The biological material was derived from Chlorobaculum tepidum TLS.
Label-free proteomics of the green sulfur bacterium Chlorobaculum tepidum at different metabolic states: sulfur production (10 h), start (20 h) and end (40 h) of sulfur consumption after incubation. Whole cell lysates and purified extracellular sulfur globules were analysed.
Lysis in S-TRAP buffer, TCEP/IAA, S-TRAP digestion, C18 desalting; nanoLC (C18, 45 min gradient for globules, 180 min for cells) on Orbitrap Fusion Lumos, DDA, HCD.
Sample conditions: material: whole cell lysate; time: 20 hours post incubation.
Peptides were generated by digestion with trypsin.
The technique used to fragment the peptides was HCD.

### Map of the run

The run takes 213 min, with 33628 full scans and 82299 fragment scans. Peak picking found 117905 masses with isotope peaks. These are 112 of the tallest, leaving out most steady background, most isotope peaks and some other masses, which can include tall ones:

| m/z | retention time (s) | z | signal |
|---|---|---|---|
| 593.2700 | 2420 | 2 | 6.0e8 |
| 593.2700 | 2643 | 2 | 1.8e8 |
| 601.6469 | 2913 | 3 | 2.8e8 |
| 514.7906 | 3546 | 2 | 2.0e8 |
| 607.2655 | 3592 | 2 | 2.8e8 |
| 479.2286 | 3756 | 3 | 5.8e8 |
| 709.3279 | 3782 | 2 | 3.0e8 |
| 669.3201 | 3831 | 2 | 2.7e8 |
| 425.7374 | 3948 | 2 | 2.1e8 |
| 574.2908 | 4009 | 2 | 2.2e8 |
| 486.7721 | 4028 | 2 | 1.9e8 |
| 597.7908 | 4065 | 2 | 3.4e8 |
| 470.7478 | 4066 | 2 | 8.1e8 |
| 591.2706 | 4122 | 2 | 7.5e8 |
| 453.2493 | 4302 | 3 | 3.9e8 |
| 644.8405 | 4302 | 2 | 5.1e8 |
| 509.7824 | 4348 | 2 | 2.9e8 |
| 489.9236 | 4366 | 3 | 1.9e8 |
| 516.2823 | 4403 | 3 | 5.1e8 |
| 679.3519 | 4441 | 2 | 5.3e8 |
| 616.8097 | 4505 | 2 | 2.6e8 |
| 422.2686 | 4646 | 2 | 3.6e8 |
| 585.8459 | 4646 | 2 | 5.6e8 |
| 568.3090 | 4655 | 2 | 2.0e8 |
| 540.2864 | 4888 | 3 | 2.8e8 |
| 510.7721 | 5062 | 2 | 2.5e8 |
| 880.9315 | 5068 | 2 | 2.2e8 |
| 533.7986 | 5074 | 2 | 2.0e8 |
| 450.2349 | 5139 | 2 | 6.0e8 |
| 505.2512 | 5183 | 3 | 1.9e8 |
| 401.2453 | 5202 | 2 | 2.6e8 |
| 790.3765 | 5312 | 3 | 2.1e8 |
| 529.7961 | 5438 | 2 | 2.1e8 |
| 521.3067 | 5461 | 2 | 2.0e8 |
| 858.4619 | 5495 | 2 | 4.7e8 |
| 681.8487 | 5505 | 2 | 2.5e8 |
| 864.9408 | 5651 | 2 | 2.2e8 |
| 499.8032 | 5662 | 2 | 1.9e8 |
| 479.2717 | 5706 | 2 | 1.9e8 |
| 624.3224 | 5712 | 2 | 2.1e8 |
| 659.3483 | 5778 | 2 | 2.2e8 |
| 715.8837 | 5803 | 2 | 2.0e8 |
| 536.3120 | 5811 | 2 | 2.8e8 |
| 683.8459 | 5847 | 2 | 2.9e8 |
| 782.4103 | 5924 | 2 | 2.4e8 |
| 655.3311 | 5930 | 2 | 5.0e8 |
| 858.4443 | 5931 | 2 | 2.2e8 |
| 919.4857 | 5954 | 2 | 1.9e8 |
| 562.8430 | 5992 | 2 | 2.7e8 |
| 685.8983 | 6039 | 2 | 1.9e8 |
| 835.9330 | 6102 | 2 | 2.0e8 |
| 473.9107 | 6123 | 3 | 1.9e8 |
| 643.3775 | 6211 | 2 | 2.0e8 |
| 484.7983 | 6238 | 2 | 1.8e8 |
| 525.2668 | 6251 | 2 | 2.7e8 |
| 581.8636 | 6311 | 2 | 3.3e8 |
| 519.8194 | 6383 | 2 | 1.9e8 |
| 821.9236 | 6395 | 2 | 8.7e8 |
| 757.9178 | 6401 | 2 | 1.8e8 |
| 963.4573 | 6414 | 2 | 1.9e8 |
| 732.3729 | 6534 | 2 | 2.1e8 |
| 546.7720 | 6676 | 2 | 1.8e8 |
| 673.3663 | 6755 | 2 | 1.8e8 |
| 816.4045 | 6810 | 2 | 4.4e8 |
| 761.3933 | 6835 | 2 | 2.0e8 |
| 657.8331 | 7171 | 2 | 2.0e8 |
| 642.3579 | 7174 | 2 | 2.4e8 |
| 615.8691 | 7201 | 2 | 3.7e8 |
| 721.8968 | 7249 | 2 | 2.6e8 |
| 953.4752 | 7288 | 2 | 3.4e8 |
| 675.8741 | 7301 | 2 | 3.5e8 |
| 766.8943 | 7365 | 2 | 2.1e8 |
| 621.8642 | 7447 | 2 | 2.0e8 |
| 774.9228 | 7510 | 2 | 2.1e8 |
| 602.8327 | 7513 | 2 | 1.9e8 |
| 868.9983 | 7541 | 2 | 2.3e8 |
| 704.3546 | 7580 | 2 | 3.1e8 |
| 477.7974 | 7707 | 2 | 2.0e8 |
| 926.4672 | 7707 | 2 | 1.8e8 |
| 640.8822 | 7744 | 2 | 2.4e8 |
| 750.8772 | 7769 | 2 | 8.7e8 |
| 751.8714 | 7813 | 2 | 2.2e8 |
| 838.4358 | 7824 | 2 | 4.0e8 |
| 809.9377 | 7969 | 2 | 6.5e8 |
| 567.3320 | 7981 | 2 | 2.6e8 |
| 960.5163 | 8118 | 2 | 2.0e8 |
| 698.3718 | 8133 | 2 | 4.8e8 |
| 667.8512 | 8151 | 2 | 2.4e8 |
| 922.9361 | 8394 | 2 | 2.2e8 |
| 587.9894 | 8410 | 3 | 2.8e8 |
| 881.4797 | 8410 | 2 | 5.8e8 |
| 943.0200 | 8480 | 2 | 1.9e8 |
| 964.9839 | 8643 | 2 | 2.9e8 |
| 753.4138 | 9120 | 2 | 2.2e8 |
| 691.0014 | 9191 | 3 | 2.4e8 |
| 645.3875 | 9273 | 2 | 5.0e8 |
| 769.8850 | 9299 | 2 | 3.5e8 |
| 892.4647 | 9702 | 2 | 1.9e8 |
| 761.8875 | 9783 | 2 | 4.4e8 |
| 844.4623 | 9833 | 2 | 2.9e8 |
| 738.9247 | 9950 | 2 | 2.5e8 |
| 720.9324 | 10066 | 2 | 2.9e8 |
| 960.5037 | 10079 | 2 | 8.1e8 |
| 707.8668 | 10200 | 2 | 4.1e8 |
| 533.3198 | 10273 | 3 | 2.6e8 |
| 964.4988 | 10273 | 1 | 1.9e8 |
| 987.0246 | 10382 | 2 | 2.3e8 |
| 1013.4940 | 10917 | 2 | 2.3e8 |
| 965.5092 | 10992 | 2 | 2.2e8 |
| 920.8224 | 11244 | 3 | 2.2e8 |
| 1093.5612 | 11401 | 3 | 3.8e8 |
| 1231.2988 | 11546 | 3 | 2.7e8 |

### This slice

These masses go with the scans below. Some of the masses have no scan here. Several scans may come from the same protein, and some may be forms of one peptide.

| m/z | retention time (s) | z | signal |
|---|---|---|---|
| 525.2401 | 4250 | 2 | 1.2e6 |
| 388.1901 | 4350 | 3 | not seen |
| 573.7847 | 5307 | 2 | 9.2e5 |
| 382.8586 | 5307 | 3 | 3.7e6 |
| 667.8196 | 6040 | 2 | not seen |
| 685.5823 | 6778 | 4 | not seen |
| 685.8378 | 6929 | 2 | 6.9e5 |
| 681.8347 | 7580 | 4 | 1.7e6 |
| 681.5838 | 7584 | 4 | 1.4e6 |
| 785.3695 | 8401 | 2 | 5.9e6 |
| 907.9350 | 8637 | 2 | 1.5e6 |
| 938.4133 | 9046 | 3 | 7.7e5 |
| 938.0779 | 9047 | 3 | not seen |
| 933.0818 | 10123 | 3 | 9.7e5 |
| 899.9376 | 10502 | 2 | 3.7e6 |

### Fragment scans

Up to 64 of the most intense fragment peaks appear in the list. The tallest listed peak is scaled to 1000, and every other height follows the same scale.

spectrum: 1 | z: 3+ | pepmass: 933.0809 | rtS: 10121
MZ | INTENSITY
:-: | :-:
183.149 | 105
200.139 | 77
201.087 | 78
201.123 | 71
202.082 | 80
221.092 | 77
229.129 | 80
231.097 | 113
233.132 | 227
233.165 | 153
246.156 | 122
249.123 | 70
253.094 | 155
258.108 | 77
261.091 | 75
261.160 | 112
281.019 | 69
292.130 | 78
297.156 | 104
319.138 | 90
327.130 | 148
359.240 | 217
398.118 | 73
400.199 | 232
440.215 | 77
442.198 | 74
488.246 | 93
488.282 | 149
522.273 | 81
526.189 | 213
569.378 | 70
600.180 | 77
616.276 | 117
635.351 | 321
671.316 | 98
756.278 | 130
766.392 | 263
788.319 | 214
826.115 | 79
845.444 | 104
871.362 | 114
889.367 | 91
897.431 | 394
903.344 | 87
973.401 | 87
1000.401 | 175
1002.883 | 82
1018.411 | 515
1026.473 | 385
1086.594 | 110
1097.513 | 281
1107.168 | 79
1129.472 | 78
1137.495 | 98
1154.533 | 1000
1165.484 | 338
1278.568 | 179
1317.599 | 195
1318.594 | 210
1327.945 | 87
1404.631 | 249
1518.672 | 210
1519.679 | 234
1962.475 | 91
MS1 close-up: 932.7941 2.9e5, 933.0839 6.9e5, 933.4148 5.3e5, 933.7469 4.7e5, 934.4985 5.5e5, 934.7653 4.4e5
Candidates:
1) YVHDTGDTEFLNSYGAEMMFEIAR picked at isotope +1: very strong, 99%
From: Hydrolase, haloacid dehalogenase-like family (CT1315, Q8KCU5)
Peak assignments: int AE (201.087) | int NS (202.082) | int YG (221.092) | y2-NH3 (229.129) | int TE (231.097) | int FL-CO (233.165) | y2 (246.156) | int HD (253.094) | int GAE (258.108) | int EM (261.091) | int FL (261.160) | int YGA (292.130) | y3 (359.240) | b3 (400.199) | y7-H2O 2+ (440.215) | y4 (488.282) | b5 (616.276) | y5 (635.351) | y6 (766.392) | b7 (788.319) | b8-H2O (871.362) | b8 (889.367) | y7 (897.431) | b9-H2O (1000.401) | b9 (1018.411) | y8 (1026.473) | y9 (1097.513) | y10 (1154.533) | b10 (1165.484) | b11 (1278.568) | y11 (1317.599) | y11 isotope (1318.594) | y12 (1404.631) | y13 (1518.672) | y13 isotope (1519.679)

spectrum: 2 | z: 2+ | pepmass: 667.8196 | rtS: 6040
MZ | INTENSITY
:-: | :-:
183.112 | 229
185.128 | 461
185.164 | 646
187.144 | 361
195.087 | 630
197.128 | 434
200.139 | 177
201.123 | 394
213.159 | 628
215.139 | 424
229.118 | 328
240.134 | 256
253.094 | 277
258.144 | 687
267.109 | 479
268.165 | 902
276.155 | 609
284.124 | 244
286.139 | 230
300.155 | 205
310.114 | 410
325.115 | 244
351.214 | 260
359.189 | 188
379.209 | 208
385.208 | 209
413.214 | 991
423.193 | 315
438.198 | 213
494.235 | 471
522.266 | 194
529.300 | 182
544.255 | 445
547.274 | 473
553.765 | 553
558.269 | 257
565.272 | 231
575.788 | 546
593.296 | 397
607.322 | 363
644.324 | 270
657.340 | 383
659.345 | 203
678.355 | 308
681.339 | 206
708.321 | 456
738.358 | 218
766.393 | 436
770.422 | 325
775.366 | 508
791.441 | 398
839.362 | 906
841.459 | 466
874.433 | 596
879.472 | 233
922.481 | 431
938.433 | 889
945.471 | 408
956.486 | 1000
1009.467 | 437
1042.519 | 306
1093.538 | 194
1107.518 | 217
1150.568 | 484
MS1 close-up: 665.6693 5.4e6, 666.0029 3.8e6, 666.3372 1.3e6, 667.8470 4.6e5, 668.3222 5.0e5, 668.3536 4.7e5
Candidates:
1) LDPAVMDGLM(ox)EK: very strong, 99%
From: Hydrolase, haloacid dehalogenase-like family (CT1315, Q8KCU5)
Peak assignments: a2 (201.123) | b2 (229.118) | y2-H2O (258.144) | int PAV (268.165) | y2 (276.155) | int DPA (284.124) | int DGL (286.139) | y3-CH4SO (359.189) | y3 (423.193) | y5-CH4SO (529.300) | y10 2+ (553.765) | y5 (593.296) | y6-CH4SO (644.324) | y6 (708.321) | y7-CH4SO (775.366) | y7 (839.362) | y8-CH4SO (874.433) | y8 (938.433) | y9-CH4SO (945.471) | y9 (1009.467) | y10-CH4SO (1042.519)

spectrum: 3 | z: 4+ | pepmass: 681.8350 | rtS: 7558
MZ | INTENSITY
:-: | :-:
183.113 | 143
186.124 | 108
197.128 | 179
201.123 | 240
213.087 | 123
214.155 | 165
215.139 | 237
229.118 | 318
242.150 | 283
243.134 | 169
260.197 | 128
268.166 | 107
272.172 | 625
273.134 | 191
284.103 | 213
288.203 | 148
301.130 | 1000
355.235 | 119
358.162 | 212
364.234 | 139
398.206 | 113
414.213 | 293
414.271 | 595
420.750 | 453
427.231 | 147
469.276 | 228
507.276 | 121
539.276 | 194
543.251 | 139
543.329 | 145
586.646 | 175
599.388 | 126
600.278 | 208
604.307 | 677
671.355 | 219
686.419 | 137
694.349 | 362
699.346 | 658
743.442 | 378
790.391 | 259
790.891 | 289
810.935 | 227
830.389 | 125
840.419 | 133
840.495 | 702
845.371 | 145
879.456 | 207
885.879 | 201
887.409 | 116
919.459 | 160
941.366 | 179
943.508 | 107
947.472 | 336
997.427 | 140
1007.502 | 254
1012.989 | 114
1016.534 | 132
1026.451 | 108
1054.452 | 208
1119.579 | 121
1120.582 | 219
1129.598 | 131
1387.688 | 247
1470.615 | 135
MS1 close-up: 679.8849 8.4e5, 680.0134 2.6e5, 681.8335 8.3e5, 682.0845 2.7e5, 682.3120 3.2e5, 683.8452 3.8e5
Candidates:
1) YHIEGVMGPDEFHEELPGSGKPGLK picked at isotope +1: very strong, 99%
From: Hydrolase, haloacid dehalogenase-like family (CT1315, Q8KCU5)
Peak assignments: y2 (260.197) | int LPG (268.166) | a2 (273.134) | b2 (301.130) | b3 (414.213) | y4 (414.271) | y9 2+ (420.750) | int PGSGK (427.231) | b4 (543.251) | y6 (599.388) | b5 (600.278) | a6 (671.355) | y7 (686.419) | b6 (699.346) | y8 (743.442) | b7 (830.389) | y9 (840.495) | b15 2+ (885.879) | b8 (887.409) | y18 2+ (947.472) | y19 2+ (1012.989)

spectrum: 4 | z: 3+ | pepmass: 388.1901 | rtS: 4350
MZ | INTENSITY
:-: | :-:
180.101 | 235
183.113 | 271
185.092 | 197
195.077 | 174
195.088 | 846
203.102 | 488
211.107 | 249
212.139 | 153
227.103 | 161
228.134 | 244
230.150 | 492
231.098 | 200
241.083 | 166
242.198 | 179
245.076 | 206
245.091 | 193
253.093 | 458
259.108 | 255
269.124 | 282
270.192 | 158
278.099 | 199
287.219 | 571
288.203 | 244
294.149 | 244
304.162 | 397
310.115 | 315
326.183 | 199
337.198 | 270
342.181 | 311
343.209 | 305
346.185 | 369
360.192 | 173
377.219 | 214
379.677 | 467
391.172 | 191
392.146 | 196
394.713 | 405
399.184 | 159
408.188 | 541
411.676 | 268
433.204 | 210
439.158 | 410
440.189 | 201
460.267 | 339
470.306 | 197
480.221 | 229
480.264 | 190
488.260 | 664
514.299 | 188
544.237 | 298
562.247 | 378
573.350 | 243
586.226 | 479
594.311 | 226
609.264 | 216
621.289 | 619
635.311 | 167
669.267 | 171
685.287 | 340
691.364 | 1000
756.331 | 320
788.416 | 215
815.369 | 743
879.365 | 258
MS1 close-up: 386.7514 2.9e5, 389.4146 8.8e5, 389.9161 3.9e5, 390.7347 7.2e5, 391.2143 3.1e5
Candidates:
1) IGIGHDEFM(ox)K: strong, 90%
From: Hydrolase, haloacid dehalogenase-like family (CT1315, Q8KCU5)
Peak assignments: y2-CH4SO (230.150) | y2 (294.149) | y3-CH4SO (377.219) | y6-CH4SO 2+ (379.677) | y7-CH4SO 2+ (408.188) | y6 2+ (411.676) | y7 2+ (440.189) | b5-H2O (460.267) | y5-CH4SO (621.289) | y5 (685.287) | y7-CH4SO (815.369) | y7 (879.365)
Probably mixed in: LNFPPNHPAR [z=3] - b2 (228.134) | y3 (343.209) | y5 (594.311) | y6 (691.364) | y7 (788.416)

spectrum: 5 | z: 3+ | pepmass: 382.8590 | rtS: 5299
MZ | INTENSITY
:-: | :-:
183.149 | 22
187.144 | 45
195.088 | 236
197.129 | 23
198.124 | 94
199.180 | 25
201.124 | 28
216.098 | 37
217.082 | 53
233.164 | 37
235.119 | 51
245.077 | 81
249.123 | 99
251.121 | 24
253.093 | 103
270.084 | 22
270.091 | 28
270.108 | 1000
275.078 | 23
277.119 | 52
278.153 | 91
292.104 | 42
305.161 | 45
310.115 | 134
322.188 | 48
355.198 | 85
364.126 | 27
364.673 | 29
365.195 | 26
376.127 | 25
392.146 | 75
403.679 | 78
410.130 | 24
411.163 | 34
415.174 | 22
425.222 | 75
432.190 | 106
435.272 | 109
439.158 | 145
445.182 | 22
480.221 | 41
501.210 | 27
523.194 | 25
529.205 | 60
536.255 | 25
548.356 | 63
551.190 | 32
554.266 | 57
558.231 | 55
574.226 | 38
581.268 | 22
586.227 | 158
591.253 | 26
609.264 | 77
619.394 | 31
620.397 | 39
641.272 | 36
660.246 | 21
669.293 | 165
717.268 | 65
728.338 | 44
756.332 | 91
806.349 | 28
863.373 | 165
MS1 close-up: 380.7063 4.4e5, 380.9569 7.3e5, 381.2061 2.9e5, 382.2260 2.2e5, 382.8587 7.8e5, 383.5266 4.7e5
Compared with scan 4, the neutral mass is about 15.99 Da lighter. Moved by the same mass, divided by the ion's charge: that scan's y2 to 278.153, y5 to 669.293, y6 2+ to 403.679, y7 to 863.373, y7 2+ to 432.190.
Candidates:
1) IGIGHDEFMK: very strong, 99%
From: Hydrolase, haloacid dehalogenase-like family (CT1315, Q8KCU5)
Peak assignments: y2 (278.153) | y6 2+ (403.679) | y3 (425.222) | y7 2+ (432.190) | y8-NH3 2+ (480.221) | y4-H2O (536.255) | y4 (554.266) | y5 (669.293) | y6 (806.349) | y7 (863.373)
Probably mixed in: SGAILFR [z=2] - b3 (216.098) | y2 (322.188) | y3 (435.272) | y4 (548.356) | y5 (619.394)

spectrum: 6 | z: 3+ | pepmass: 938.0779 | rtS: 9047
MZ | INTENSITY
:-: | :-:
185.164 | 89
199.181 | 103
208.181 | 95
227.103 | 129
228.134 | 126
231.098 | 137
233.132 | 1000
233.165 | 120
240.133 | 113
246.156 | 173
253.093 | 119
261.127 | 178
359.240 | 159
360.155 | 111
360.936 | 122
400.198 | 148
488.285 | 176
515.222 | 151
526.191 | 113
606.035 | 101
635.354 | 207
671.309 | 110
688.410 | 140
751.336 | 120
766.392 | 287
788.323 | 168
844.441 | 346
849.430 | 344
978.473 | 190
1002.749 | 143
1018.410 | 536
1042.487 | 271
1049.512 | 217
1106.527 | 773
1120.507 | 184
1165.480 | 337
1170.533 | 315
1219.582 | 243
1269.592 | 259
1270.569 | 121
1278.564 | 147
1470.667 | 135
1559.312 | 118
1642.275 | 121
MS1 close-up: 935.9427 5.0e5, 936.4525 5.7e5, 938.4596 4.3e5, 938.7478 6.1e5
Candidates:
1) YVHDTGDTEFLNSYGAEM(ox)MFEIAR: strong, 95%
From: Hydrolase, haloacid dehalogenase-like family (CT1315, Q8KCU5)
Peak assignments: y2 (246.156) | y3 (359.240) | b3 (400.198) | y4 (488.285) | b4 (515.222) | y5 (635.354) | y6 (766.392) | b7 (788.323) | y7-CH4SO (849.430) | y8-CH4SO (978.473) | b9 (1018.410) | y9-CH4SO (1049.512) | y10-CH4SO (1106.527) | b10 (1165.480) | y10 (1170.533) | y11-CH4SO (1269.592) | b11 (1278.564) | y13-CH4SO (1470.667)

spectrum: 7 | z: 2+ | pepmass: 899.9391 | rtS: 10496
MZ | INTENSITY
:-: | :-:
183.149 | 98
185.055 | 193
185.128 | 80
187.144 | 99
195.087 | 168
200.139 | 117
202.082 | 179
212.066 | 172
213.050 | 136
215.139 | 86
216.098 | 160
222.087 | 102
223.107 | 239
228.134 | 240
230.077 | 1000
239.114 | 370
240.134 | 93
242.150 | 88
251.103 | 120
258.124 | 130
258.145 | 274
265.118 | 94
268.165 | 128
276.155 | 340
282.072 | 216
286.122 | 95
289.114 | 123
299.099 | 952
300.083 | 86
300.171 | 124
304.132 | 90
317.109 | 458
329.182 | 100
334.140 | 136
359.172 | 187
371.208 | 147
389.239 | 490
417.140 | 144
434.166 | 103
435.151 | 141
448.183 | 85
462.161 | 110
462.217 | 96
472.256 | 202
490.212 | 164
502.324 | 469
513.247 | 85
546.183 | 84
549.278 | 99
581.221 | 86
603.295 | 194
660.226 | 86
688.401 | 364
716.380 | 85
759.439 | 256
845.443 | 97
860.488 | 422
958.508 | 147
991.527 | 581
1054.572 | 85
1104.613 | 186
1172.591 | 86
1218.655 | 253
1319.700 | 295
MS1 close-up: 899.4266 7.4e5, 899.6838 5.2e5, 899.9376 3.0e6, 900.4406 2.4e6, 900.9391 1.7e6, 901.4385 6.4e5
Candidates:
1) DNSYTNIMTAWLLEK: very strong, 99%
From: Hydrolase, haloacid dehalogenase-like family (CT1315, Q8KCU5)
Peak assignments: int NI-CO (200.139) | a2 (202.082) | b2-H2O (212.066) | b2-NH3 (213.050) | int TN (216.098) | int SY-CO (223.107) | int NI (228.134) | b2 (230.077) | int SY (251.103) | int AW (258.124) | y2-H2O (258.145) | int YT (265.118) | y2 (276.155) | int MTA-H2O (286.122) | a3 (289.114) | b3-H2O (299.099) | b3-NH3 (300.083) | int WL (300.171) | int MTA (304.132) | b3 (317.109) | int TNI (329.182) | int NIM (359.172) | int AWL (371.208) | y3 (389.239) | b4-H2O (462.161) | int TAWL (472.256) | int MTAW (490.212) | y4 (502.324) | b5 (581.221) | y5 (688.401) | y6 (759.439) | y7 (860.488) | y8 (991.527) | y9 (1104.613) | y10 (1218.655) | y11 (1319.700)

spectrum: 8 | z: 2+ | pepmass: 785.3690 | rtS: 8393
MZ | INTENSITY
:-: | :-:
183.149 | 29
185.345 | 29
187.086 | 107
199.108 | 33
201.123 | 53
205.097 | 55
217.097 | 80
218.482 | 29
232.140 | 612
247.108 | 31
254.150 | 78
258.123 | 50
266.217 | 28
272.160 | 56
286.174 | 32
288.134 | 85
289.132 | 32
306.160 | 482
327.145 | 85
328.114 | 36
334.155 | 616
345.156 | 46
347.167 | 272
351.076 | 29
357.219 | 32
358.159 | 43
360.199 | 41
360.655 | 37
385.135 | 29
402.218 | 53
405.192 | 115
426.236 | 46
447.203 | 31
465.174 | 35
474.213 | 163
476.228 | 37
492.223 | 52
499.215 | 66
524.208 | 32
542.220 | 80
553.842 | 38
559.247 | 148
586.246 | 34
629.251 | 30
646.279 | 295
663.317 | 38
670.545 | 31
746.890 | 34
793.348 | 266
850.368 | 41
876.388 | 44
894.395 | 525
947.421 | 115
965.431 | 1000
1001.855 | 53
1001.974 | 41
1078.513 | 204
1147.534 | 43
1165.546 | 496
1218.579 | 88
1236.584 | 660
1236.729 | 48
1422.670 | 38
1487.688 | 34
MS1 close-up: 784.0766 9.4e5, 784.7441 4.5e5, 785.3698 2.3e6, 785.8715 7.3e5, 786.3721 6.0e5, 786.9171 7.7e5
Candidates:
1) FWASIATFSPDDGR: very strong, 99%
From: Hydrolase, haloacid dehalogenase-like family (CT1315, Q8KCU5)
Peak assignments: int SI (201.123) | y2 (232.140) | int ASI-H2O (254.150) | int WA (258.123) | int ASI (272.160) | int IAT (286.174) | a2 (306.160) | int WAS-H2O (327.145) | int PDD (328.114) | b2 (334.155) | int WAS (345.156) | y3 (347.167) | int PDDG (385.135) | b3 (405.192) | b4-H2O (474.213) | b4 (492.223) | y5-NH3 (542.220) | y5 (559.247) | y6-NH3 (629.251) | y6 (646.279) | y7 (793.348) | y8-H2O (876.388) | y8 (894.395) | y9-H2O (947.421) | y9 (965.431) | y10 (1078.513) | y11-H2O (1147.534) | y11 (1165.546) | y12-H2O (1218.579) | y12 (1236.584) | y13 (1422.670)

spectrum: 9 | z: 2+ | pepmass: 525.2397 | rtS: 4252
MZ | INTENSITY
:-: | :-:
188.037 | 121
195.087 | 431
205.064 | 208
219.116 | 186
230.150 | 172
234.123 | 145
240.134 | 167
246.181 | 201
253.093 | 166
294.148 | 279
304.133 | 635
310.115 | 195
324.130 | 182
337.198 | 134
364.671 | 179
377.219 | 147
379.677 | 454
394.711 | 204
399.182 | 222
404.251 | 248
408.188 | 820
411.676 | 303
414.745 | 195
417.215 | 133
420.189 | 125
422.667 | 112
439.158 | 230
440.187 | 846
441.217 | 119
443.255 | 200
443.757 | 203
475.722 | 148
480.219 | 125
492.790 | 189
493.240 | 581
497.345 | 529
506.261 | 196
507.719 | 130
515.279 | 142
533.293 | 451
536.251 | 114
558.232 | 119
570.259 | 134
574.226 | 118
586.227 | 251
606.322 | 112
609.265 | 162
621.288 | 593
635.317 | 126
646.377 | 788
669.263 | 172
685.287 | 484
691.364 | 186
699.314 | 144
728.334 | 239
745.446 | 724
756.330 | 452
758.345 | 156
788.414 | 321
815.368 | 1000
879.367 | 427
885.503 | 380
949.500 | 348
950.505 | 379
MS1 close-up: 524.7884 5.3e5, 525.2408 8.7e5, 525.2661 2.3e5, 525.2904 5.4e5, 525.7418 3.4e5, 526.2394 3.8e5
Compared with scan 4, this peptide measures about 113.08 Da lighter. The peaks in common include scan 4's y2, y5, y6 2+, y7 and y7 2+.
Candidates:
1) GIGHDEFM(ox)K: very strong, 99%
From: Hydrolase, haloacid dehalogenase-like family (CT1315, Q8KCU5)
Peak assignments: y2-CH4SO (230.150) | y2 (294.148) | y3-CH4SO (377.219) | y6-CH4SO 2+ (379.677) | y7-CH4SO 2+ (408.188) | y6 2+ (411.676) | y7 2+ (440.187) | y3 (441.217) | b5 (480.219) | p-CH4SO 2+ (493.240) | y4-CH4SO (506.261) | y4 (570.259) | b6 (609.265) | y5-CH4SO (621.288) | y5 (685.287) | a7 (728.334) | b7 (756.330) | y6-CH4SO (758.345) | y7-CH4SO (815.368) | y7 (879.367)

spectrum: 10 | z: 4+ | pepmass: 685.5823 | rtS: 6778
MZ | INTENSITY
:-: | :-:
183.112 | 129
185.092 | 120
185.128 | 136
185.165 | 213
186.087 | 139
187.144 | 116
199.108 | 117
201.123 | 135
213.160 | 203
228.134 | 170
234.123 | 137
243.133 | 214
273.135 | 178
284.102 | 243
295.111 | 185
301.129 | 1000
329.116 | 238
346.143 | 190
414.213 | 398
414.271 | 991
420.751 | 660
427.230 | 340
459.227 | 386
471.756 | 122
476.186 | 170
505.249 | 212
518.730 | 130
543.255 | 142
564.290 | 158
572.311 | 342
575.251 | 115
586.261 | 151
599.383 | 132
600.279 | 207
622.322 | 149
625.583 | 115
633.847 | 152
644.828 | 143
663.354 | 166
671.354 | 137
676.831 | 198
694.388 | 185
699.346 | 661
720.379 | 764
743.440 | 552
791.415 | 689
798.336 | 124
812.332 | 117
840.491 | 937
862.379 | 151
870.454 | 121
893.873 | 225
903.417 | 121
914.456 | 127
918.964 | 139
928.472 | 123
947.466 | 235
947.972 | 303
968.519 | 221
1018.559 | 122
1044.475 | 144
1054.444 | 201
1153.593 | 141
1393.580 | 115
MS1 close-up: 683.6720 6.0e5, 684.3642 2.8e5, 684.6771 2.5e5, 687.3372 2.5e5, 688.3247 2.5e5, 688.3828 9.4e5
Candidates:
1) YHIEGVM(ox)GPDEFHEELPGSGKPGLK: very strong, 99%
From: Hydrolase, haloacid dehalogenase-like family (CT1315, Q8KCU5)
Peak assignments: int IE (243.133) | a2 (273.135) | b2 (301.129) | b3 (414.213) | y4 (414.271) | y9 2+ (420.751) | int PGSGK (427.230) | b4 (543.255) | y6 (599.383) | b5 (600.279) | a6 (671.354) | b6 (699.346) | y8 (743.440) | y9 (840.491) | b15 2+ (893.873) | y17 2+ (918.964) | y18 2+ (947.466) | y18 2+ isotope (947.972)
Probably mixed in: ANLDKANLAGANLAGVNFQR [z=3] - b2 (186.087) | y4 (564.290) | y5 (663.354) | y6 (720.379) | y7 (791.415) | b10 (968.519) | b12 (1153.593)

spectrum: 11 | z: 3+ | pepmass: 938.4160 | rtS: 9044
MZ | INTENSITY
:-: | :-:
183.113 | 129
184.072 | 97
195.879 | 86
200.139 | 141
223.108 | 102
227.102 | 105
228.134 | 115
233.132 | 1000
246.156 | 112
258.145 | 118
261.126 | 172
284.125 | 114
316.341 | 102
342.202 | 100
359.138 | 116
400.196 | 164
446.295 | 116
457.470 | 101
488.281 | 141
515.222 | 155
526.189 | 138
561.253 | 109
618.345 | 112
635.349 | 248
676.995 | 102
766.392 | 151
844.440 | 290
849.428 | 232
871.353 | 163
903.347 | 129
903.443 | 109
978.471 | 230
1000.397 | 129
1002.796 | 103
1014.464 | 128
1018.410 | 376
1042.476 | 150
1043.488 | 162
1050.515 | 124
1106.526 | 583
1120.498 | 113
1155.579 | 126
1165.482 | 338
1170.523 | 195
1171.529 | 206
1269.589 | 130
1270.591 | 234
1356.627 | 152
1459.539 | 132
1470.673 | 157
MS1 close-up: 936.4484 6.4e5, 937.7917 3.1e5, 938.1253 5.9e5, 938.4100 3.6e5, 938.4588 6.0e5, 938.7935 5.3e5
Candidates:
1) YVHDTGDTEFLNSYGAEM(ox)MFEIAR picked at isotope +1: strong, 85%
From: Hydrolase, haloacid dehalogenase-like family (CT1315, Q8KCU5)
Peak assignments: y2 (246.156) | b3 (400.196) | y4 (488.281) | b4 (515.222) | y5 (635.349) | y6 (766.392) | y7-CH4SO (849.428) | b8-H2O (871.353) | y8-CH4SO (978.471) | b9-H2O (1000.397) | b9 (1018.410) | y8 (1042.476) | y8 isotope (1043.488) | y10-CH4SO (1106.526) | b10 (1165.482) | y10 (1170.523) | y10 isotope (1171.529) | y11-CH4SO (1269.589) | y11-CH4SO isotope (1270.591) | y12-CH4SO (1356.627) | y13-CH4SO (1470.673)

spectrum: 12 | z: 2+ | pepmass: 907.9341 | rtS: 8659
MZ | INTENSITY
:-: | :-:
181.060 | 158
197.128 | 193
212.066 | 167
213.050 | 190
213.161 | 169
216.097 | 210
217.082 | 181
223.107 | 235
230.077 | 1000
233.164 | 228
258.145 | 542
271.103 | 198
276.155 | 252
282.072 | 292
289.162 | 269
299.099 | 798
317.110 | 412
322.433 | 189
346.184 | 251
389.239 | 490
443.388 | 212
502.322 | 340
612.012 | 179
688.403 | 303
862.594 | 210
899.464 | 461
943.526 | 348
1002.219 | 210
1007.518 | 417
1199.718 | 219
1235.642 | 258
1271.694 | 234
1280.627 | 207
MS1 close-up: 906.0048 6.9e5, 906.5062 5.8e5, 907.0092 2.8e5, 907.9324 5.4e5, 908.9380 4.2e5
Against scan 7, the neutral mass is about 15.99 Da heavier. The peaks in common include scan 7's b2, b3, y2, y3, y4 and y5. Moved by the same mass: scan 7's y8 to 1007.518.
Candidates:
1) DNSYTNIM(ox)TAWLLEK: very strong, 99%
From: Hydrolase, haloacid dehalogenase-like family (CT1315, Q8KCU5)
Peak assignments: b2-H2O (212.066) | b2-NH3 (213.050) | int TN (216.097) | b2 (230.077) | y2-H2O (258.145) | y2 (276.155) | b3-H2O (299.099) | b3 (317.110) | y3 (389.239) | y4 (502.322) | y5 (688.403) | y8-CH4SO (943.526) | y8 (1007.518) | y11-CH4SO (1271.694)

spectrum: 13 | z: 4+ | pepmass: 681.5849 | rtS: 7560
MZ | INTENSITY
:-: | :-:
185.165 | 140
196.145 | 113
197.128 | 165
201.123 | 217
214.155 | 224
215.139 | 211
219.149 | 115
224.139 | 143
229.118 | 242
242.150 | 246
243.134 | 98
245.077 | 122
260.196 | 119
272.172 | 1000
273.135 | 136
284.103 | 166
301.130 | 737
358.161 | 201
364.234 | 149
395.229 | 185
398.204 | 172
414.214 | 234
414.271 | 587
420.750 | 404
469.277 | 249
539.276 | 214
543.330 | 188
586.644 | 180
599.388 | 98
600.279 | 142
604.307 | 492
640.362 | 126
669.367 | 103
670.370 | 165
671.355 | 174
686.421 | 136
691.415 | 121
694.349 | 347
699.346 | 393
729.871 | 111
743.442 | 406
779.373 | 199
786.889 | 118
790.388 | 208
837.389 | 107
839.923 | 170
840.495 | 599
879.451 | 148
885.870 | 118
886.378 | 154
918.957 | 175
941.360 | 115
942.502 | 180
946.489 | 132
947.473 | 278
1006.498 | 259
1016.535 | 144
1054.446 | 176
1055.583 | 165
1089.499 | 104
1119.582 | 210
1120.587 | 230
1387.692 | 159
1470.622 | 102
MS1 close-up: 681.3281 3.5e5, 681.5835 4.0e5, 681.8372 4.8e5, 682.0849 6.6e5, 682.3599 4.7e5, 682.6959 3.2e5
Compared with scan 10, this peptide measures about 15.99 Da lighter. Recurring here: that scan's b6, y4, y6, y8, y9, y9 2+, y17 2+ and y18 2+. Moved by the same mass, divided by the ion's charge: scan 10's b15 2+ to 885.870.
Candidates:
1) YHIEGVMGPDEFHEELPGSGKPGLK: very strong, 99%
From: Hydrolase, haloacid dehalogenase-like family (CT1315, Q8KCU5)
Peak assignments: y2 (260.196) | a2 (273.135) | b2 (301.130) | b3 (414.214) | y4 (414.271) | y9 2+ (420.750) | y6 (599.388) | b5 (600.279) | a6 (671.355) | y7 (686.421) | b6 (699.346) | y8 (743.442) | y9 (840.495) | b15 2+ (885.870) | b15 2+ isotope (886.378) | y17 2+ (918.957) | y18 2+ (947.473)
Probably mixed in: IDEINAPSWAHEHPWLK [z=3] - b2 (229.118) | b3 (358.161) | y4 (543.330) | y7 (946.489) | y11 (1387.692)

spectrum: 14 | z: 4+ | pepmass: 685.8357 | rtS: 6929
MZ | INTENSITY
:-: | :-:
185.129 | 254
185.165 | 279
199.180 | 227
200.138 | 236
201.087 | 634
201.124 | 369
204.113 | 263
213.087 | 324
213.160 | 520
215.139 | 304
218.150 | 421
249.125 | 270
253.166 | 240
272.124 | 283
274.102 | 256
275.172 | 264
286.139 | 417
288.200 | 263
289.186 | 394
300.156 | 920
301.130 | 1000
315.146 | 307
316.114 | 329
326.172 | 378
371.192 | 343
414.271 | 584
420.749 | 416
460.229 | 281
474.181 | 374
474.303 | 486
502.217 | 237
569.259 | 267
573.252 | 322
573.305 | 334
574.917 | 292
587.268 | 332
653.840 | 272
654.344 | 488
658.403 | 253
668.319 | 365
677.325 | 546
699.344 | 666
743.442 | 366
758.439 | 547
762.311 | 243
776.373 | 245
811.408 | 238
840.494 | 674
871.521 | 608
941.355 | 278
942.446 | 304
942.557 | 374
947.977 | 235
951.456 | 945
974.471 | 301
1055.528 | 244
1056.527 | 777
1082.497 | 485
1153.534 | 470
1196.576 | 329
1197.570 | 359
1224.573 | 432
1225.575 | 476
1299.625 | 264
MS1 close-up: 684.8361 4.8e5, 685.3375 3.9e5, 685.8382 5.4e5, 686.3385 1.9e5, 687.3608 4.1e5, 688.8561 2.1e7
Candidates:
1) YHIEGVM(ox)GPDEFHEELPGSGKPGLK picked at isotope +1: weak, 60%
From: Hydrolase, haloacid dehalogenase-like family (CT1315, Q8KCU5), if the peptide is right
Peak assignments: b2 (301.130) | y4 (414.271) | y9 2+ (420.749) | b6 (699.344) | y8 (743.442) | y9 (840.494)

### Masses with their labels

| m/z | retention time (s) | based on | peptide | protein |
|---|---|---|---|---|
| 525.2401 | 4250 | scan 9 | GIGHDEFM(ox)K | Hydrolase, haloacid dehalogenase-like family (Q8KCU5) |
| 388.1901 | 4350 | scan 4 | IGIGHDEFM(ox)K | Hydrolase, haloacid dehalogenase-like family (Q8KCU5) |
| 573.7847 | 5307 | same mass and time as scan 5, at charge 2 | IGIGHDEFMK | Hydrolase, haloacid dehalogenase-like family (Q8KCU5) |
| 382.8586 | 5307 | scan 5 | IGIGHDEFMK | Hydrolase, haloacid dehalogenase-like family (Q8KCU5) |
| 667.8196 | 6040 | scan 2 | LDPAVMDGLM(ox)EK | Hydrolase, haloacid dehalogenase-like family (Q8KCU5) |
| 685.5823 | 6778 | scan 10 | YHIEGVM(ox)GPDEFHEELPGSGKPGLK | Hydrolase, haloacid dehalogenase-like family (Q8KCU5) |
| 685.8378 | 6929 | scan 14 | YHIEGVM(ox)GPDEFHEELPGSGKPGLK picked at isotope +1 (uncertain) | Hydrolase, haloacid dehalogenase-like family (Q8KCU5), if the peptide is right |
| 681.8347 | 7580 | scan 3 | YHIEGVMGPDEFHEELPGSGKPGLK picked at isotope +1 | Hydrolase, haloacid dehalogenase-like family (Q8KCU5) |
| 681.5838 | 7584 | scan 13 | YHIEGVMGPDEFHEELPGSGKPGLK | Hydrolase, haloacid dehalogenase-like family (Q8KCU5) |
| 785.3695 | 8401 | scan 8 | FWASIATFSPDDGR | Hydrolase, haloacid dehalogenase-like family (Q8KCU5) |
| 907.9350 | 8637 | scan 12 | DNSYTNIM(ox)TAWLLEK | Hydrolase, haloacid dehalogenase-like family (Q8KCU5) |
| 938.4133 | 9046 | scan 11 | YVHDTGDTEFLNSYGAEM(ox)MFEIAR picked at isotope +1 | Hydrolase, haloacid dehalogenase-like family (Q8KCU5) |
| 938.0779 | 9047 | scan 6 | YVHDTGDTEFLNSYGAEM(ox)MFEIAR | Hydrolase, haloacid dehalogenase-like family (Q8KCU5) |
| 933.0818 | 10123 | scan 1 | YVHDTGDTEFLNSYGAEMMFEIAR picked at isotope +1 | Hydrolase, haloacid dehalogenase-like family (Q8KCU5) |
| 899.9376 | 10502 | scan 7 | DNSYTNIMTAWLLEK | Hydrolase, haloacid dehalogenase-like family (Q8KCU5) |

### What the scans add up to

- Scans 1, 2, 3, 4, 5, 6, 7, 8, 9, 10, 11, 12 and 13: 7 peptides of Hydrolase, haloacid dehalogenase-like family (CT1315, Q8KCU5). These scans cover residues 701-778 and 786-807 of its 1057 residues. Scan 14 may belong here too.